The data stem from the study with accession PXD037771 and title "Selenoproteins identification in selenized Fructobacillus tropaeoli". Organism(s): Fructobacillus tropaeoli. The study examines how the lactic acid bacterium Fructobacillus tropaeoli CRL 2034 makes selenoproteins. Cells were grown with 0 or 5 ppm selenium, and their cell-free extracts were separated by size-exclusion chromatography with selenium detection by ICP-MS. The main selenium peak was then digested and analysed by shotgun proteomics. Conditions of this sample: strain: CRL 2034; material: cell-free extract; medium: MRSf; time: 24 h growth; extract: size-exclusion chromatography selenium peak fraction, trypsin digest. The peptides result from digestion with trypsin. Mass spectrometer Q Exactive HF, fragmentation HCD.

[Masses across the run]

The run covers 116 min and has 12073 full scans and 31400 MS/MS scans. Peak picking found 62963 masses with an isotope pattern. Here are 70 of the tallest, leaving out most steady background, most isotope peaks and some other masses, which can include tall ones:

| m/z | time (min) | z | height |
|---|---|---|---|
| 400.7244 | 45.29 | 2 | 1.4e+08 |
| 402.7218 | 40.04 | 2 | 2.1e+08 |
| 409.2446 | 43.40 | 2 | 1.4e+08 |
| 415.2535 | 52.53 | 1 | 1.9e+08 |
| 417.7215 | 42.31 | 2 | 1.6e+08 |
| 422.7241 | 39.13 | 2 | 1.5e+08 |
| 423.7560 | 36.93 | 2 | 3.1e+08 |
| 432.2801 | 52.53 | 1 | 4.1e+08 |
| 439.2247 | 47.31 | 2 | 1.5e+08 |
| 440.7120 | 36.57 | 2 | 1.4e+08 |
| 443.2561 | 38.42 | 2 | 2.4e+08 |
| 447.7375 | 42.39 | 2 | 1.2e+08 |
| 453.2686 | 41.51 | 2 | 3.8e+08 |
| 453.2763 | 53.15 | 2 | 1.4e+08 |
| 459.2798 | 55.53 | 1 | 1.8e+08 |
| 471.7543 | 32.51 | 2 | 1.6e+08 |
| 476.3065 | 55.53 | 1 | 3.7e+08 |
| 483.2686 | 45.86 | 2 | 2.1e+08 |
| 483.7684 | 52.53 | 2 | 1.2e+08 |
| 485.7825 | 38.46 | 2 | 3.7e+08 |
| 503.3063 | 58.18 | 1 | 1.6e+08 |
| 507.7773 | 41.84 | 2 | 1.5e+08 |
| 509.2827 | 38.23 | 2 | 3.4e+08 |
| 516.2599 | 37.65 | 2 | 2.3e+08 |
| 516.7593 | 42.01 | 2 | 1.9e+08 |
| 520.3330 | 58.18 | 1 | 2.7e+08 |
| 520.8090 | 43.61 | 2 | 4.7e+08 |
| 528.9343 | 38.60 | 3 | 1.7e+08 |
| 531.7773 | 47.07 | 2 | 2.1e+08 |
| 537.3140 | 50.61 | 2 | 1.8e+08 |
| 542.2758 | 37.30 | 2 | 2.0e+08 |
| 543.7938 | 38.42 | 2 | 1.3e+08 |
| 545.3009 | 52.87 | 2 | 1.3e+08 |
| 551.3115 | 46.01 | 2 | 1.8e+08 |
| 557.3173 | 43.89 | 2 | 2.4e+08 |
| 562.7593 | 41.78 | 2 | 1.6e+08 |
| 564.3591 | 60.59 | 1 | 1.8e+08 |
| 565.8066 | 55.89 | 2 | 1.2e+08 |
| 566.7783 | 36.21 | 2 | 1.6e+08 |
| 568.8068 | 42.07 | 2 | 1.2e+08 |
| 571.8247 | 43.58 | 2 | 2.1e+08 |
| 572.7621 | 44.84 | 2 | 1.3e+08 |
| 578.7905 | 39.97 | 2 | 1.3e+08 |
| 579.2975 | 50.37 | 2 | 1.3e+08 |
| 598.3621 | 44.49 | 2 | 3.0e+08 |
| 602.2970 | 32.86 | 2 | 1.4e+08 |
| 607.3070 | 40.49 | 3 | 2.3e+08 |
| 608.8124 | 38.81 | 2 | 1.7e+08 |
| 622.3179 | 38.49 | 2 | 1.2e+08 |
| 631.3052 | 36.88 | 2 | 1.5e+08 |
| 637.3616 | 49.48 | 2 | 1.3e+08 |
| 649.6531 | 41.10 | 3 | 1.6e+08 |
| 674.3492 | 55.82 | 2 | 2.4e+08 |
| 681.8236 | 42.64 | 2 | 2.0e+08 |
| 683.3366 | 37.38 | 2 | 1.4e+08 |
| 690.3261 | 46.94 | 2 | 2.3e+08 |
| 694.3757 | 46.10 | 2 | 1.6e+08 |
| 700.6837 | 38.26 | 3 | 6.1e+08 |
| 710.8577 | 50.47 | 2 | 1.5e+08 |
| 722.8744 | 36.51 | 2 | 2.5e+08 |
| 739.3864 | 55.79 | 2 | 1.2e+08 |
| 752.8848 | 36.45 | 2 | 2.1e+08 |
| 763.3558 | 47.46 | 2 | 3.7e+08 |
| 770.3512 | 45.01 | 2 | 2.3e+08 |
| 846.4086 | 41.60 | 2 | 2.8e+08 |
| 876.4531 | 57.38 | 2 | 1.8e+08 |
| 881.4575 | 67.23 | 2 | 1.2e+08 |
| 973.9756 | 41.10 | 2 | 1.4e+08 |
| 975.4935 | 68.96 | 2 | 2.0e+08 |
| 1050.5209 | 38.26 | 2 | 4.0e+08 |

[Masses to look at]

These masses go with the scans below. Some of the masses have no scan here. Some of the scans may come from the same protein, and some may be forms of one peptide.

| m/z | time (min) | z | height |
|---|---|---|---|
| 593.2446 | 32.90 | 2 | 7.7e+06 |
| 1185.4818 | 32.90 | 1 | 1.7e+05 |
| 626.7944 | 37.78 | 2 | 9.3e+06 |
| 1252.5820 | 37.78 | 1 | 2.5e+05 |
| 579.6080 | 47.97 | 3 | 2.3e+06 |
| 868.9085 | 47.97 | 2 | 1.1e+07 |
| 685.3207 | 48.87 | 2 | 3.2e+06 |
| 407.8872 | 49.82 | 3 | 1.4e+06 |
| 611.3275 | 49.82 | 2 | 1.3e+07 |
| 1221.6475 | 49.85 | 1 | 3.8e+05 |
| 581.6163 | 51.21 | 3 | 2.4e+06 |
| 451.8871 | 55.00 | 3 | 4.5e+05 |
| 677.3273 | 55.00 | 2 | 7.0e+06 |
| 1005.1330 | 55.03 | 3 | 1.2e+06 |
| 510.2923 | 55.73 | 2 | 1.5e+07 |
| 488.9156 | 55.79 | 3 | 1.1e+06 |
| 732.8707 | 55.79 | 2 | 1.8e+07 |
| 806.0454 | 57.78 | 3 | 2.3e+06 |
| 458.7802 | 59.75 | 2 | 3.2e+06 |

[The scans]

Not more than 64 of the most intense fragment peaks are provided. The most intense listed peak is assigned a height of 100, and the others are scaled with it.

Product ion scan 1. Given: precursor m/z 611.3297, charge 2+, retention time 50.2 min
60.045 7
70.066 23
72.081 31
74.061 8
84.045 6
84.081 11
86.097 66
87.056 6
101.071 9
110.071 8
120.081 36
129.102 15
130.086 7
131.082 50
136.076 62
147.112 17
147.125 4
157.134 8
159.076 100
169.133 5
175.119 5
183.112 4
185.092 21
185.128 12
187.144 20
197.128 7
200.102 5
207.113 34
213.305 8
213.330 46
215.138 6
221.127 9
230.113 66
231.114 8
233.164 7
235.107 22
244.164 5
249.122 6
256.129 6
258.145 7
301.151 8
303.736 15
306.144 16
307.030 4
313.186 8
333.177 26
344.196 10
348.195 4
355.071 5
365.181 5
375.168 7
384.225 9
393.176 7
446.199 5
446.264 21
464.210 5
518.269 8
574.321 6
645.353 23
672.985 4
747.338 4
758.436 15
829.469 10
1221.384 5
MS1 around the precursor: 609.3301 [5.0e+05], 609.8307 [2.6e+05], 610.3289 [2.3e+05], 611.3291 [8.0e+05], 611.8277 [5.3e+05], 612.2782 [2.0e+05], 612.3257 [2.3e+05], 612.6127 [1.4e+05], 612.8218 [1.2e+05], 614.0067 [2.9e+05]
ID: SAAYALAQIGEK
Estimated confidence: confident
Protein: LytR-Cps2A-Psr (LCP) family (Peptidoglyca n teichoic acid transferase) (Cps2a) (FTRO_0041500, A0A3F3H9F5)
Annotated peaks:
| m/z | ion |
|---|---|
| 60.045 | a_1 |
| 84.045 | imm. E-H2O |
| 84.081 | imm. K-NH3 |
| 86.097 | imm. L/I |
| 101.071 | imm. Q |
| 129.102 | y_1-H2O |
| 130.086 | y_1-NH3 |
| 131.082 | a_2 |
| 136.076 | imm. Y |
| 147.112 | y_1 |
| 157.134 | AL-CO internal |
| 159.076 | b_2 |
| 185.128 | AL internal |
| 200.102 | AQ internal |
| 207.113 | AY-CO internal |
| 230.113 | b_3 |
| 235.107 | AY internal |
| 258.145 | y_2-H2O |
| 306.144 | AAY internal |
| 313.186 | LAQ internal |
| 333.177 | y_3 |
| 365.181 | a_4 |
| 375.168 | b_4-H2O |
| 384.225 | ALAQ internal |
| 393.176 | b_4 |
| 446.199 | b_5-H2O |
| 446.264 | y_4 |
| 464.210 | b_5 |
| 574.321 | y_5 |
| 645.353 | y_6 |
| 758.436 | y_7 |
| 829.469 | y_8 |

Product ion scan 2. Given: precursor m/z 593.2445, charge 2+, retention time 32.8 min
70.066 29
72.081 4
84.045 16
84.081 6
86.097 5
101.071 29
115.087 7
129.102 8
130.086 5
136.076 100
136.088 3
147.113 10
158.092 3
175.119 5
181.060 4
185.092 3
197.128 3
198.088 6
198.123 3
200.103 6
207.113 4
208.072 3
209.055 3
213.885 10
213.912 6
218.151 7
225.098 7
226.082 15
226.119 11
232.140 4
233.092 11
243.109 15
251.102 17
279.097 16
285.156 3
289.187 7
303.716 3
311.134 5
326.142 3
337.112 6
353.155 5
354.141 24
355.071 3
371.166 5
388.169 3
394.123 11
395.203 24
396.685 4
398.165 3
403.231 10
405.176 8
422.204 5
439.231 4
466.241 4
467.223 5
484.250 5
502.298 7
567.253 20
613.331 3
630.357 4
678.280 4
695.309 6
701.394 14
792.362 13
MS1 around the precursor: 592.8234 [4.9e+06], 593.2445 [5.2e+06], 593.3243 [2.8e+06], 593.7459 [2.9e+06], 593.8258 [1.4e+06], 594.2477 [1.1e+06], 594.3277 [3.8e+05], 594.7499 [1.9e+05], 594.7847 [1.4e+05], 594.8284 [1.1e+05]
ID: YDDPQGDYGR
Estimated confidence: confident
Protein: LytR-Cps2A-Psr (LCP) family (Peptidoglyca n teichoic acid transferase) (Cps2a) (FTRO_0041500, A0A3F3H9F5)
Annotated peaks:
| m/z | ion |
|---|---|
| 70.066 | imm. P |
| 84.045 | imm. Q-NH3 |
| 101.071 | imm. Q |
| 136.076 | imm. Y |
| 158.092 | y_1-NH3 |
| 175.119 | y_1 |
| 198.123 | PQ-CO internal |
| 226.119 | PQ internal |
| 232.140 | y_2 |
| 251.102 | a_2 |
| 279.097 | b_2 |
| 388.169 | y_7-NH3 2+ |
| 394.123 | b_3 |
| 395.203 | y_3 |
| 396.685 | y_7 2+ |
| 398.165 | DPQG internal |
| 567.253 | y_5 |
| 678.280 | y_6-NH3 |
| 695.309 | y_6 |
| 792.362 | y_7 |
Probably mixed in: QNQIAQVNAAK (2+), giving y_1 147.113, y_2 218.151, b_2 243.109, y_3 289.187, b_3 371.166, y_4 403.231, b_4 484.250, y_5 502.298, y_6 630.357, y_7 701.394

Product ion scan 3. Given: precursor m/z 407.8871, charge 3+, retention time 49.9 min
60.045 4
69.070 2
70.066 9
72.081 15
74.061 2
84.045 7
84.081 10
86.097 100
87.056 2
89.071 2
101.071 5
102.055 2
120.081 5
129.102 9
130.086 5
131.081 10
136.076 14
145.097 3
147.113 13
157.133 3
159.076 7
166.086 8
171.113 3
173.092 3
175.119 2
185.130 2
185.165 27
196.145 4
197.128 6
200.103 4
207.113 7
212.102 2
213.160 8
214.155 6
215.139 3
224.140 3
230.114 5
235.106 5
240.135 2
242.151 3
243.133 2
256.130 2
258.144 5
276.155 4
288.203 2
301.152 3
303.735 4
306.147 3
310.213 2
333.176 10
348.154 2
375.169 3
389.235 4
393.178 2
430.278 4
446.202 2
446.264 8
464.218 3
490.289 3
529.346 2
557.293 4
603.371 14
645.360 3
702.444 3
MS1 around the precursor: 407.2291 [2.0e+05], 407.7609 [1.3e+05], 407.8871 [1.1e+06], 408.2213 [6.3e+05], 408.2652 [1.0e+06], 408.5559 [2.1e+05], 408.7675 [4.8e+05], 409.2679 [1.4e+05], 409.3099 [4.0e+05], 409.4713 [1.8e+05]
The same neutral mass as scan 1, at another charge and at about the same time. The peaks in common include that scan's b_2, b_3, b_4, b_5, y_1, y_3, y_4 and y_6.
ID: SAAYALAQIGEK
Estimated confidence: confident
Protein: LytR-Cps2A-Psr (LCP) family (Peptidoglyca n teichoic acid transferase) (Cps2a) (FTRO_0041500, A0A3F3H9F5)
Annotated peaks:
| m/z | ion |
|---|---|
| 60.045 | a_1 |
| 74.061 | y_1 2+ |
| 84.045 | imm. E-H2O |
| 84.081 | imm. K-NH3 |
| 86.097 | imm. L/I |
| 101.071 | imm. Q |
| 102.055 | imm. E |
| 129.102 | y_1-H2O |
| 130.086 | y_1-NH3 |
| 131.081 | a_2 |
| 136.076 | imm. Y |
| 147.113 | y_1 |
| 157.133 | AL-CO internal |
| 159.076 | b_2 |
| 171.113 | IG internal |
| 185.130 | AL internal |
| 200.103 | AQ internal |
| 207.113 | AY-CO internal |
| 212.102 | b_3-H2O |
| 214.155 | QI-CO internal |
| 230.114 | b_3 |
| 235.106 | AY internal |
| 242.151 | QI internal |
| 258.144 | y_2-H2O |
| 276.155 | y_2 |
| 306.147 | AAY internal |
| 333.176 | y_3 |
| 375.169 | b_4-H2O |
| 393.178 | b_4 |
| 446.202 | b_5-H2O |
| 446.264 | y_4 |
| 464.218 | b_5 |
| 557.293 | y_5-NH3 |
| 645.360 | y_6 |

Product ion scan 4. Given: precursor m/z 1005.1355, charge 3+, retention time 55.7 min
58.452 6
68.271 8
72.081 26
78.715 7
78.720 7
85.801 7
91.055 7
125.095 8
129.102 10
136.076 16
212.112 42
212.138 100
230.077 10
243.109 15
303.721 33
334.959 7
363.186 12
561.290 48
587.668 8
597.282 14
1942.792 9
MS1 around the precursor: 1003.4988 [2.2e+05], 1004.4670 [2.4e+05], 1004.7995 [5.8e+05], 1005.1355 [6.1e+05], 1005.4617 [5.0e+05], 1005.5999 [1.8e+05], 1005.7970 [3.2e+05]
ID: NQVSDHLQGQGVMYEGVSYQMVPTSEK isolated at M+2
Estimated confidence: possible
Protein: LytR-Cps2A-Psr (LCP) family (Peptidoglyca n teichoic acid transferase) (Cps2a) (FTRO_0041500, A0A3F3H9F5), if the peptide is right
Annotated peaks:
| m/z | ion |
|---|---|
| 72.081 | imm. V |
| 129.102 | y_1-H2O |
| 136.076 | imm. Y |
| 243.109 | b_2 |
| 363.186 | y_3 |
| 561.290 | y_5 |

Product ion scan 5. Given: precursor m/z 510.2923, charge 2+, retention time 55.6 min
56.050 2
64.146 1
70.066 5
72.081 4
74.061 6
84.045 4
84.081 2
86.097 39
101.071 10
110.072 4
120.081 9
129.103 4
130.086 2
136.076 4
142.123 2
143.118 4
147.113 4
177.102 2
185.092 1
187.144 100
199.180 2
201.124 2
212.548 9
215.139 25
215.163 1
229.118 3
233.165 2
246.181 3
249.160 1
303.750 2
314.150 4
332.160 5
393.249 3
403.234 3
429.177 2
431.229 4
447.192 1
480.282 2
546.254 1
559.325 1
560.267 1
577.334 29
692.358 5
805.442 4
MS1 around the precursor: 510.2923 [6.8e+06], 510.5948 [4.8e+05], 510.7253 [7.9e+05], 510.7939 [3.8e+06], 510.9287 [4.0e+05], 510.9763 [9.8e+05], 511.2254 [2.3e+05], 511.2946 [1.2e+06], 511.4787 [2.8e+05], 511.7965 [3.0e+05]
ID: TLIDPSFVK
Estimated confidence: confident
Protein: LytR-Cps2A-Psr (LCP) family (Peptidoglyca n teichoic acid transferase) (Cps2a) (FTRO_0041500, A0A3F3H9F5)
Annotated peaks:
| m/z | ion |
|---|---|
| 70.066 | imm. P |
| 72.081 | imm. V |
| 74.061 | a_1 |
| 84.081 | imm. K-NH3 |
| 86.097 | imm. L/I |
| 120.081 | imm. F |
| 129.103 | y_1-H2O |
| 130.086 | y_1-NH3 |
| 147.113 | y_1 |
| 185.092 | PS internal |
| 187.144 | a_2 |
| 201.124 | ID-CO internal |
| 215.139 | b_2 |
| 229.118 | ID internal |
| 246.181 | y_2 |
| 314.150 | PSF-H2O internal |
| 332.160 | PSF internal |
| 393.249 | y_3 |
| 431.229 | PSFV internal |
| 480.282 | y_4 |
| 559.325 | y_5-H2O |
| 577.334 | y_5 |
| 692.358 | y_6 |
| 805.442 | y_7 |

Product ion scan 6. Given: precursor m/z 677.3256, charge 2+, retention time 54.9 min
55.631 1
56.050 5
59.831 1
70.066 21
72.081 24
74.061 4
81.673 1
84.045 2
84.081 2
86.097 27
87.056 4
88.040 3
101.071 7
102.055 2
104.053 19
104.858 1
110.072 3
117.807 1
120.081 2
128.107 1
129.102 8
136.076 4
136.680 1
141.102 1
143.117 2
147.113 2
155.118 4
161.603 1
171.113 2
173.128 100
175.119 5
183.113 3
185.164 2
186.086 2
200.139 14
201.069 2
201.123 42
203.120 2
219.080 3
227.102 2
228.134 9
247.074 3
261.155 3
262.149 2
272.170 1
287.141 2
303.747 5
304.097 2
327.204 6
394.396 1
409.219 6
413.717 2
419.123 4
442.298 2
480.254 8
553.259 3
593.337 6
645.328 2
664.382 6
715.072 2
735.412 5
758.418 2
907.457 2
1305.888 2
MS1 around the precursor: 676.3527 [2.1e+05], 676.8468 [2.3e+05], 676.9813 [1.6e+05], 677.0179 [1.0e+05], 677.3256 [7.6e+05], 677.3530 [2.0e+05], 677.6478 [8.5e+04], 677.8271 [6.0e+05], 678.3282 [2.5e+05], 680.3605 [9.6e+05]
ID: TVMDGDAALAFSR
Estimated confidence: confident
Protein: LytR-Cps2A-Psr (LCP) family (Peptidoglyca n teichoic acid transferase) (Cps2a) (FTRO_0041500, A0A3F3H9F5)
Annotated peaks:
| m/z | ion |
|---|---|
| 72.081 | imm. V |
| 74.061 | a_1 |
| 86.097 | imm. L/I |
| 88.040 | imm. D |
| 104.053 | imm. M |
| 120.081 | imm. F |
| 173.128 | a_2 |
| 175.119 | y_1 |
| 183.113 | b_2-H2O |
| 201.123 | b_2 |
| 219.080 | MD-CO internal |
| 247.074 | MD internal |
| 262.149 | y_2 |
| 304.097 | MDG internal |
| 327.204 | AALA internal |
| 409.219 | y_3 |
| 419.123 | MDGD internal |
| 480.254 | y_4 |
| 593.337 | y_5 |
| 664.382 | y_6 |
| 735.412 | y_7 |
| 907.457 | y_9 |

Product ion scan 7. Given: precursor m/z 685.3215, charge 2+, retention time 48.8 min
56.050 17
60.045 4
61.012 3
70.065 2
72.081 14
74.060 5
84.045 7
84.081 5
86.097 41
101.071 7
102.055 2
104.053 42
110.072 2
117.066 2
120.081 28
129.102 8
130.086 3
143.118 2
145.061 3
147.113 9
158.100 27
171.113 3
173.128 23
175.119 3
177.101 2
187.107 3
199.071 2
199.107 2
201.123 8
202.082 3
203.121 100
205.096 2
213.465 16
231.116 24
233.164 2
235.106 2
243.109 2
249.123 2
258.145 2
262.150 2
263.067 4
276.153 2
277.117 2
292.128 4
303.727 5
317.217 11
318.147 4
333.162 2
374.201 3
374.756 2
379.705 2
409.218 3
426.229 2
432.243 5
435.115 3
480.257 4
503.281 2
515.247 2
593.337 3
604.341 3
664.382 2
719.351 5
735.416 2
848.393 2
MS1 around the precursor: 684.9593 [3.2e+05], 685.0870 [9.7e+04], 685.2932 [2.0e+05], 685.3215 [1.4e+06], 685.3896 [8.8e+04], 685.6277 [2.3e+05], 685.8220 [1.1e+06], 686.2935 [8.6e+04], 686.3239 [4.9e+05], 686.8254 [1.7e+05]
Compared with scan 6, the neutral mass is about 15.99 Da heavier. The peaks in common include that scan's b_2, y_1, y_2, y_3, y_4, y_5, y_6 and y_7.
ID: TVM(ox)DGDAALAFSR
Estimated confidence: confident
Protein: LytR-Cps2A-Psr (LCP) family (Peptidoglyca n teichoic acid transferase) (Cps2a) (FTRO_0041500, A0A3F3H9F5)
Annotated peaks:
| m/z | ion |
|---|---|
| 60.045 | imm. S |
| 72.081 | imm. V |
| 74.060 | a_1 |
| 86.097 | imm. L/I |
| 104.053 | imm. M |
| 120.081 | imm. F |
| 173.128 | a_2 |
| 175.119 | y_1 |
| 201.123 | b_2 |
| 262.150 | y_2 |
| 409.218 | y_3 |
| 435.115 | M(ox)DGD internal |
| 480.257 | y_4 |
| 593.337 | y_5 |
| 664.382 | y_6 |
| 735.416 | y_7 |

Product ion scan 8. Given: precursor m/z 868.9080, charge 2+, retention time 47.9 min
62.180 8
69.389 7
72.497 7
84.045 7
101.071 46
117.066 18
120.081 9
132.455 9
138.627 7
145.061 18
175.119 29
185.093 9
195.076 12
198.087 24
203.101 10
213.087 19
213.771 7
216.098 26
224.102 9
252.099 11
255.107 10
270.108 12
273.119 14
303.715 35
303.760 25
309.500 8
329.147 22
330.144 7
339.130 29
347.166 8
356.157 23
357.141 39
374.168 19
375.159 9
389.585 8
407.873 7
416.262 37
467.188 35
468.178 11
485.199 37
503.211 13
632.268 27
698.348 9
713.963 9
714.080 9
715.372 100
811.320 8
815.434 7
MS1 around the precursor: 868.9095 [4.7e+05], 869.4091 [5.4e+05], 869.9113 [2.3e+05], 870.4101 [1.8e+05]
ID: ETGSQFASDVPSDQLR
Estimated confidence: probable
Protein: LytR-Cps2A-Psr (LCP) family (Peptidoglyca n teichoic acid transferase) (Cps2a) (FTRO_0041500, A0A3F3H9F5)
Annotated peaks:
| m/z | ion |
|---|---|
| 84.045 | imm. E-H2O |
| 101.071 | imm. Q |
| 120.081 | imm. F |
| 175.119 | y_1 |
| 203.101 | a_2 |
| 213.087 | b_2-H2O |
| 255.107 | GSQ-H2O internal |
| 270.108 | b_3-H2O |
| 273.119 | GSQ internal |
| 357.141 | b_4-H2O |
| 374.168 | TGSQ internal |
| 416.262 | y_3 |
| 485.199 | b_5-H2O |
| 503.211 | b_5 |
| 632.268 | b_6-H2O |
| 698.348 | y_6-NH3 |
| 715.372 | y_6 |

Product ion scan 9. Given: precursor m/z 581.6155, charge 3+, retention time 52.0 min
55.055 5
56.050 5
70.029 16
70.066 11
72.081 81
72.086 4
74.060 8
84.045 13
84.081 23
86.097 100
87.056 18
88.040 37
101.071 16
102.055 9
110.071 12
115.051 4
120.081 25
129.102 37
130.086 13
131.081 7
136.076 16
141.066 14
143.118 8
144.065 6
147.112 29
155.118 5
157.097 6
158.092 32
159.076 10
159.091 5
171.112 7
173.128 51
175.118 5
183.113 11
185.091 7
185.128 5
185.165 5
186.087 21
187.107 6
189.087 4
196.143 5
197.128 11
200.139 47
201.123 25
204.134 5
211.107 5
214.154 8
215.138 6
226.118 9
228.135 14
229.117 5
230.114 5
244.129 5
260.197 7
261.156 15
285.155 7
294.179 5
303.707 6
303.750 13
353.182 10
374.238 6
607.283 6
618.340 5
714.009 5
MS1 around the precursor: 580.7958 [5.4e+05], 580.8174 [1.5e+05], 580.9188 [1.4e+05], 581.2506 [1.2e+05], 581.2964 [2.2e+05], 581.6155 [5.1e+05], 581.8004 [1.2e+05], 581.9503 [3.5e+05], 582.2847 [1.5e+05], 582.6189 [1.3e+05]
ID: not identified

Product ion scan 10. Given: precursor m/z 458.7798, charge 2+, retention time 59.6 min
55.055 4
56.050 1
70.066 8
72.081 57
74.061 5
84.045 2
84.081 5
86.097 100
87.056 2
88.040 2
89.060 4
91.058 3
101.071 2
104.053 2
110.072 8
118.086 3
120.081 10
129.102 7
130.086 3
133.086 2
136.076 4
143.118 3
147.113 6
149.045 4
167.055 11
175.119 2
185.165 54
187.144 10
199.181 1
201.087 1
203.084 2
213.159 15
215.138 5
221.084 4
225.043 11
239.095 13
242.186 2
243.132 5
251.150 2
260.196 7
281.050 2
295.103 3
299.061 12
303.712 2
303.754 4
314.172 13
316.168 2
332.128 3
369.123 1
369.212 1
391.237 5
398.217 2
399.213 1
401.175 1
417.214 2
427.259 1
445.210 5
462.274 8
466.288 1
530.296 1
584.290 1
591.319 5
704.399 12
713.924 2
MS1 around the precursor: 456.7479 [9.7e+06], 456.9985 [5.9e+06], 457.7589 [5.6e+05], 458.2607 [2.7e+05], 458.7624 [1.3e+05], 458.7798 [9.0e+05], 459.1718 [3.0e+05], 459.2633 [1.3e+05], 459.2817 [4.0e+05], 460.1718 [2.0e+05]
ID: LVLEAMLK
Estimated confidence: confident
Protein: LytR-Cps2A-Psr (LCP) family (Peptidoglyca n teichoic acid transferase) (Cps2a) (FTRO_0041500, A0A3F3H9F5)
Annotated peaks:
| m/z | ion |
|---|---|
| 72.081 | imm. V |
| 84.045 | imm. E-H2O |
| 84.081 | imm. K-NH3 |
| 86.097 | imm. L/I |
| 104.053 | imm. M |
| 129.102 | y_1-H2O |
| 130.086 | y_1-NH3 |
| 147.113 | y_1 |
| 185.165 | a_2 |
| 201.087 | EA internal |
| 203.084 | AM internal |
| 213.159 | b_2 |
| 215.138 | LE-CO internal |
| 242.186 | y_2-H2O |
| 243.132 | LE internal |
| 260.196 | y_2 |
| 314.172 | LEA internal |
| 316.168 | AML internal |
| 332.128 | EAM internal |
| 391.237 | y_3 |
| 445.210 | LEAM internal |
| 462.274 | y_4 |
| 591.319 | y_5 |
| 704.399 | y_6 |

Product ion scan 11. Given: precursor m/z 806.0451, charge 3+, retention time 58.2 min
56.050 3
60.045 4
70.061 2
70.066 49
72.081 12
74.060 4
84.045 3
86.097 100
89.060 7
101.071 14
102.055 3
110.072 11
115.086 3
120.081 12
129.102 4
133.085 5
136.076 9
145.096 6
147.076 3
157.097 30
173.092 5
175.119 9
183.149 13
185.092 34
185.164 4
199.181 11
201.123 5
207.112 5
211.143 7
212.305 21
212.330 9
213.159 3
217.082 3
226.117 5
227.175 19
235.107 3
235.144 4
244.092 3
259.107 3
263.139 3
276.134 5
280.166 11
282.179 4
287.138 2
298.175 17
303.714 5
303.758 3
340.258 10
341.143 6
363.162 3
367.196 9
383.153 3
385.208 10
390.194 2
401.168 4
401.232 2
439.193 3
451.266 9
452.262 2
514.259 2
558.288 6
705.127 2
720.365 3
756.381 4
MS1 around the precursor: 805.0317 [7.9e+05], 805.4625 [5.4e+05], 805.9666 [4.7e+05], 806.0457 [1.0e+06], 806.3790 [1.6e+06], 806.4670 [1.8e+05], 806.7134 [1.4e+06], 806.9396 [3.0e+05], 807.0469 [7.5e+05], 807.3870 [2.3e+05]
ID: SPLSFQYSQATAHDYGPDLYR
Estimated confidence: probable
Protein: LytR-Cps2A-Psr (LCP) family (Peptidoglyca n teichoic acid transferase) (Cps2a) (FTRO_0041500, A0A3F3H9F5)
Annotated peaks:
| m/z | ion |
|---|---|
| 60.045 | a_1 |
| 70.066 | imm. P |
| 74.060 | imm. T |
| 84.045 | imm. Q-NH3 |
| 86.097 | imm. L/I |
| 101.071 | imm. Q |
| 110.072 | imm. H |
| 120.081 | imm. F |
| 136.076 | imm. Y |
| 145.096 | AT-CO internal |
| 157.097 | a_2 |
| 173.092 | AT internal |
| 175.119 | y_1 |
| 183.149 | PL-CO internal |
| 185.092 | b_2 |
| 201.123 | LS internal |
| 207.112 | SF-CO internal |
| 211.143 | PL internal |
| 235.107 | SF internal |
| 276.134 | FQ internal |
| 280.166 | b_3-H2O |
| 298.175 | b_3 |
| 367.196 | b_4-H2O |
| 385.208 | b_4 |
| 451.266 | y_3 |
| 720.365 | y_6 |

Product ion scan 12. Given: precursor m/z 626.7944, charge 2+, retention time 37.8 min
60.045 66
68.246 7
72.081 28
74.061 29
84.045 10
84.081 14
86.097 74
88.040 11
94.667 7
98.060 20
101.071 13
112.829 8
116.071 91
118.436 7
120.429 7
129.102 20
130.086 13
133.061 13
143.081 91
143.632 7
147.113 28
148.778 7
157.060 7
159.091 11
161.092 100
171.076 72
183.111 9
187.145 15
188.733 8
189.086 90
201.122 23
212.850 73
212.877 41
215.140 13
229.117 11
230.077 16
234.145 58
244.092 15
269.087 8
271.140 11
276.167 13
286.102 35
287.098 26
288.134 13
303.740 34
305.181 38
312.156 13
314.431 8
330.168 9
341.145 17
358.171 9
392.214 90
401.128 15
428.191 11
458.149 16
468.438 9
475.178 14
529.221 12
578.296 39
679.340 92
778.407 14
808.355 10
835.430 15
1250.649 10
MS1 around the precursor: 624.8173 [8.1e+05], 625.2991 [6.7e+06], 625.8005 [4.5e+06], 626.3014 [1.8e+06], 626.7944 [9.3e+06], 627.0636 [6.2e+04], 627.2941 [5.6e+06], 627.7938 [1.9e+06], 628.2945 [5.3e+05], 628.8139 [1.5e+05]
ID: STDNGVTWSASK
Estimated confidence: confident
Protein: LytR-Cps2A-Psr (LCP) family (Peptidoglyca n teichoic acid transferase) (Cps2a) (FTRO_0041500, A0A3F3H9F5)
Annotated peaks:
| m/z | ion |
|---|---|
| 60.045 | a_1 |
| 72.081 | imm. V |
| 74.061 | imm. T |
| 84.081 | imm. K-NH3 |
| 88.040 | imm. D |
| 129.102 | y_1-H2O |
| 130.086 | y_1-NH3 |
| 147.113 | y_1 |
| 159.091 | imm. W |
| 161.092 | a_2 |
| 171.076 | b_2-H2O |
| 183.111 | VT-H2O internal |
| 189.086 | b_2 |
| 201.122 | VT internal |
| 230.077 | DN internal |
| 234.145 | y_2 |
| 271.140 | NGV internal |
| 286.102 | b_3-H2O |
| 287.098 | DNG internal |
| 288.134 | TW internal |
| 305.181 | y_3 |
| 392.214 | y_4 |
| 401.128 | b_4-NH3 |
| 458.149 | b_5-NH3 |
| 475.178 | b_5 |
| 578.296 | y_5 |
| 679.340 | y_6 |
| 778.407 | y_7 |
| 835.430 | y_8 |

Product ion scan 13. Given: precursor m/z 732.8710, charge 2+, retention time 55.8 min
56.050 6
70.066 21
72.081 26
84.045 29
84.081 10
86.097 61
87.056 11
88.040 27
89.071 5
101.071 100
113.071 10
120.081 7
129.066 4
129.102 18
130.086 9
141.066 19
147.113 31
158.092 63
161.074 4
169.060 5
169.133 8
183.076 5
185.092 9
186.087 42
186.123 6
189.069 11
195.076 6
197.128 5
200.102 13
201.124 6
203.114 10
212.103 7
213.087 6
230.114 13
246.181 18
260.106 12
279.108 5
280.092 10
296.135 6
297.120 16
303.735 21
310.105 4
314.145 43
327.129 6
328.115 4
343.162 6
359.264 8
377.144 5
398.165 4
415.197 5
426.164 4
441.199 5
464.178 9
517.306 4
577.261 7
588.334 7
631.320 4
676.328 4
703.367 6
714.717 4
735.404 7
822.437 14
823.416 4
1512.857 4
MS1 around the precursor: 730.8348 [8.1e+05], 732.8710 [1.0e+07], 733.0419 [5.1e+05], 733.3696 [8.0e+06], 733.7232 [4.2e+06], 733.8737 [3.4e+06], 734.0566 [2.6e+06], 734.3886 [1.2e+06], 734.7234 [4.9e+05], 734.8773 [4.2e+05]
ID: NAQTDLSFNDIVK
Estimated confidence: confident
Protein: LytR-Cps2A-Psr (LCP) family (Peptidoglyca n teichoic acid transferase) (Cps2a) (FTRO_0041500, A0A3F3H9F5)
Annotated peaks:
| m/z | ion |
|---|---|
| 72.081 | imm. V |
| 84.045 | imm. Q-NH3 |
| 84.081 | imm. K-NH3 |
| 86.097 | imm. L/I |
| 87.056 | a_1 |
| 88.040 | imm. D |
| 101.071 | imm. Q |
| 120.081 | imm. F |
| 129.102 | y_1-H2O |
| 130.086 | y_1-NH3 |
| 147.113 | y_1 |
| 158.092 | a_2 |
| 169.060 | b_2-NH3 |
| 186.087 | b_2 |
| 200.102 | AQ internal |
| 201.124 | LS internal |
| 212.103 | QT-H2O internal |
| 230.114 | QT internal |
| 246.181 | y_2 |
| 296.135 | b_3-H2O |
| 297.120 | b_3-NH3 |
| 314.145 | b_3 |
| 343.162 | NDI internal |
| 359.264 | y_3 |
| 377.144 | FND internal |
| 398.165 | b_4-NH3 |
| 415.197 | b_4 |
| 464.178 | SFND internal |
| 588.334 | y_5 |
| 631.320 | y_11-H2O 2+ |
| 735.404 | y_6 |
| 822.437 | y_7 |

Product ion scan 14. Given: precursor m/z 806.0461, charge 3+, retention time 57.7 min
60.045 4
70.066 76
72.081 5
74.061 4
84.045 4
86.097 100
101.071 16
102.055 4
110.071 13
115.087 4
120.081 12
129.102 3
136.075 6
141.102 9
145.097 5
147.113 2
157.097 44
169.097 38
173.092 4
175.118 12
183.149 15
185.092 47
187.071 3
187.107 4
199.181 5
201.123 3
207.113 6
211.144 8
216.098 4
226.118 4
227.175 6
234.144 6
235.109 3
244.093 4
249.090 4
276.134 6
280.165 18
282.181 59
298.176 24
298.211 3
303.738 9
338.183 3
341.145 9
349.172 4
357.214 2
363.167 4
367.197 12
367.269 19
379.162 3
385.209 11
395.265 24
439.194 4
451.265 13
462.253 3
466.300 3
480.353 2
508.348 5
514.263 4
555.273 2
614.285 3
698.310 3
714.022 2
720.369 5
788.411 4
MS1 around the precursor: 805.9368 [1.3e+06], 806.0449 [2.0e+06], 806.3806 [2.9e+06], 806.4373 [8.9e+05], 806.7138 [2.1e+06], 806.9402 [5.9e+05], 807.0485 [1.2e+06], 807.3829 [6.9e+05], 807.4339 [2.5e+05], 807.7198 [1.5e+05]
Same precursor as scan 11 and at about the same time. Shared peaks include that scan's b_2, b_3, b_4, y_1, y_3 and y_6.
ID: SPLSFQYSQATAHDYGPDLYR
Estimated confidence: probable
Protein: LytR-Cps2A-Psr (LCP) family (Peptidoglyca n teichoic acid transferase) (Cps2a) (FTRO_0041500, A0A3F3H9F5)
Annotated peaks:
| m/z | ion |
|---|---|
| 60.045 | a_1 |
| 70.066 | imm. P |
| 74.061 | imm. T |
| 84.045 | imm. Q-NH3 |
| 86.097 | imm. L/I |
| 101.071 | imm. Q |
| 110.071 | imm. H |
| 120.081 | imm. F |
| 136.075 | imm. Y |
| 145.097 | AT-CO internal |
| 157.097 | a_2 |
| 173.092 | AT internal |
| 175.118 | y_1 |
| 183.149 | PL-CO internal |
| 185.092 | b_2 |
| 201.123 | LS internal |
| 207.113 | SF-CO internal |
| 211.144 | PL internal |
| 216.098 | SQ internal |
| 235.109 | SF internal |
| 276.134 | FQ internal |
| 280.165 | b_3-H2O |
| 298.176 | b_3 |
| 338.183 | y_2 |
| 357.214 | a_4 |
| 363.167 | SFQ internal |
| 367.197 | b_4-H2O |
| 379.162 | QYS internal |
| 385.209 | b_4 |
| 439.194 | FQY internal |
| 451.265 | y_3 |
| 514.263 | b_5-H2O |
| 720.369 | y_6 |

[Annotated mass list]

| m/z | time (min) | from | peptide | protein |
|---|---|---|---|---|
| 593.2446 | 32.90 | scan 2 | YDDPQGDYGR | LytR-Cps2A-Psr (LCP) family (Peptidoglyca n teichoic acid transferase) (Cps2a) (A0A3F3H9F5) |
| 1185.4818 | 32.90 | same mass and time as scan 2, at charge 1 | YDDPQGDYGR | LytR-Cps2A-Psr (LCP) family (Peptidoglyca n teichoic acid transferase) (Cps2a) (A0A3F3H9F5) |
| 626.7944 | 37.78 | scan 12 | STDNGVTWSASK | LytR-Cps2A-Psr (LCP) family (Peptidoglyca n teichoic acid transferase) (Cps2a) (A0A3F3H9F5) |
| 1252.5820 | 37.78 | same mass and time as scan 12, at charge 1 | STDNGVTWSASK | LytR-Cps2A-Psr (LCP) family (Peptidoglyca n teichoic acid transferase) (Cps2a) (A0A3F3H9F5) |
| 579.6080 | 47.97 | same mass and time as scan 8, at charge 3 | ETGSQFASDVPSDQLR | LytR-Cps2A-Psr (LCP) family (Peptidoglyca n teichoic acid transferase) (Cps2a) (A0A3F3H9F5) |
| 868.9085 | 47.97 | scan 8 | ETGSQFASDVPSDQLR | LytR-Cps2A-Psr (LCP) family (Peptidoglyca n teichoic acid transferase) (Cps2a) (A0A3F3H9F5) |
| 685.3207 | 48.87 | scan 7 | TVM(ox)DGDAALAFSR | LytR-Cps2A-Psr (LCP) family (Peptidoglyca n teichoic acid transferase) (Cps2a) (A0A3F3H9F5) |
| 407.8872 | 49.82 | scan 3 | SAAYALAQIGEK | LytR-Cps2A-Psr (LCP) family (Peptidoglyca n teichoic acid transferase) (Cps2a) (A0A3F3H9F5) |
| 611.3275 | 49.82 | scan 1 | SAAYALAQIGEK | LytR-Cps2A-Psr (LCP) family (Peptidoglyca n teichoic acid transferase) (Cps2a) (A0A3F3H9F5) |
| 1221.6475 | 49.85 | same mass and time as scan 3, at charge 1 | SAAYALAQIGEK | LytR-Cps2A-Psr (LCP) family (Peptidoglyca n teichoic acid transferase) (Cps2a) (A0A3F3H9F5) |
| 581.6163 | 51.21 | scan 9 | unknown | - |
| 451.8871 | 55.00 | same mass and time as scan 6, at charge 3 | TVMDGDAALAFSR | LytR-Cps2A-Psr (LCP) family (Peptidoglyca n teichoic acid transferase) (Cps2a) (A0A3F3H9F5) |
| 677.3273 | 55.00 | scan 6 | TVMDGDAALAFSR | LytR-Cps2A-Psr (LCP) family (Peptidoglyca n teichoic acid transferase) (Cps2a) (A0A3F3H9F5) |
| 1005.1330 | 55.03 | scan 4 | NQVSDHLQGQGVMYEGVSYQMVPTSEK isolated at M+2 (uncertain) | LytR-Cps2A-Psr (LCP) family (Peptidoglyca n teichoic acid transferase) (Cps2a) (A0A3F3H9F5), if the peptide is right |
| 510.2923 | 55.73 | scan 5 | TLIDPSFVK | LytR-Cps2A-Psr (LCP) family (Peptidoglyca n teichoic acid transferase) (Cps2a) (A0A3F3H9F5) |
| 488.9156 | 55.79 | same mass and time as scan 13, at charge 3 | NAQTDLSFNDIVK | LytR-Cps2A-Psr (LCP) family (Peptidoglyca n teichoic acid transferase) (Cps2a) (A0A3F3H9F5) |
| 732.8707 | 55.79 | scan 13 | NAQTDLSFNDIVK | LytR-Cps2A-Psr (LCP) family (Peptidoglyca n teichoic acid transferase) (Cps2a) (A0A3F3H9F5) |
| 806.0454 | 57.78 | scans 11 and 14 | SPLSFQYSQATAHDYGPDLYR | LytR-Cps2A-Psr (LCP) family (Peptidoglyca n teichoic acid transferase) (Cps2a) (A0A3F3H9F5) |
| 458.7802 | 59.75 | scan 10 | LVLEAMLK | LytR-Cps2A-Psr (LCP) family (Peptidoglyca n teichoic acid transferase) (Cps2a) (A0A3F3H9F5) |

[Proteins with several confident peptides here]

- Scans 1, 2, 3, 5, 6, 7, 8, 10, 11, 12, 13 and 14: 9 peptides of LytR-Cps2A-Psr (LCP) family (Peptidoglyca n teichoic acid transferase) (Cps2a) (FTRO_0041500, A0A3F3H9F5). These scans cover residues 191-211, 222-246, 249-258, 264-271, 278-286, 291-303 and 357-384 of its 387 residues. Scan 4 may belong here too.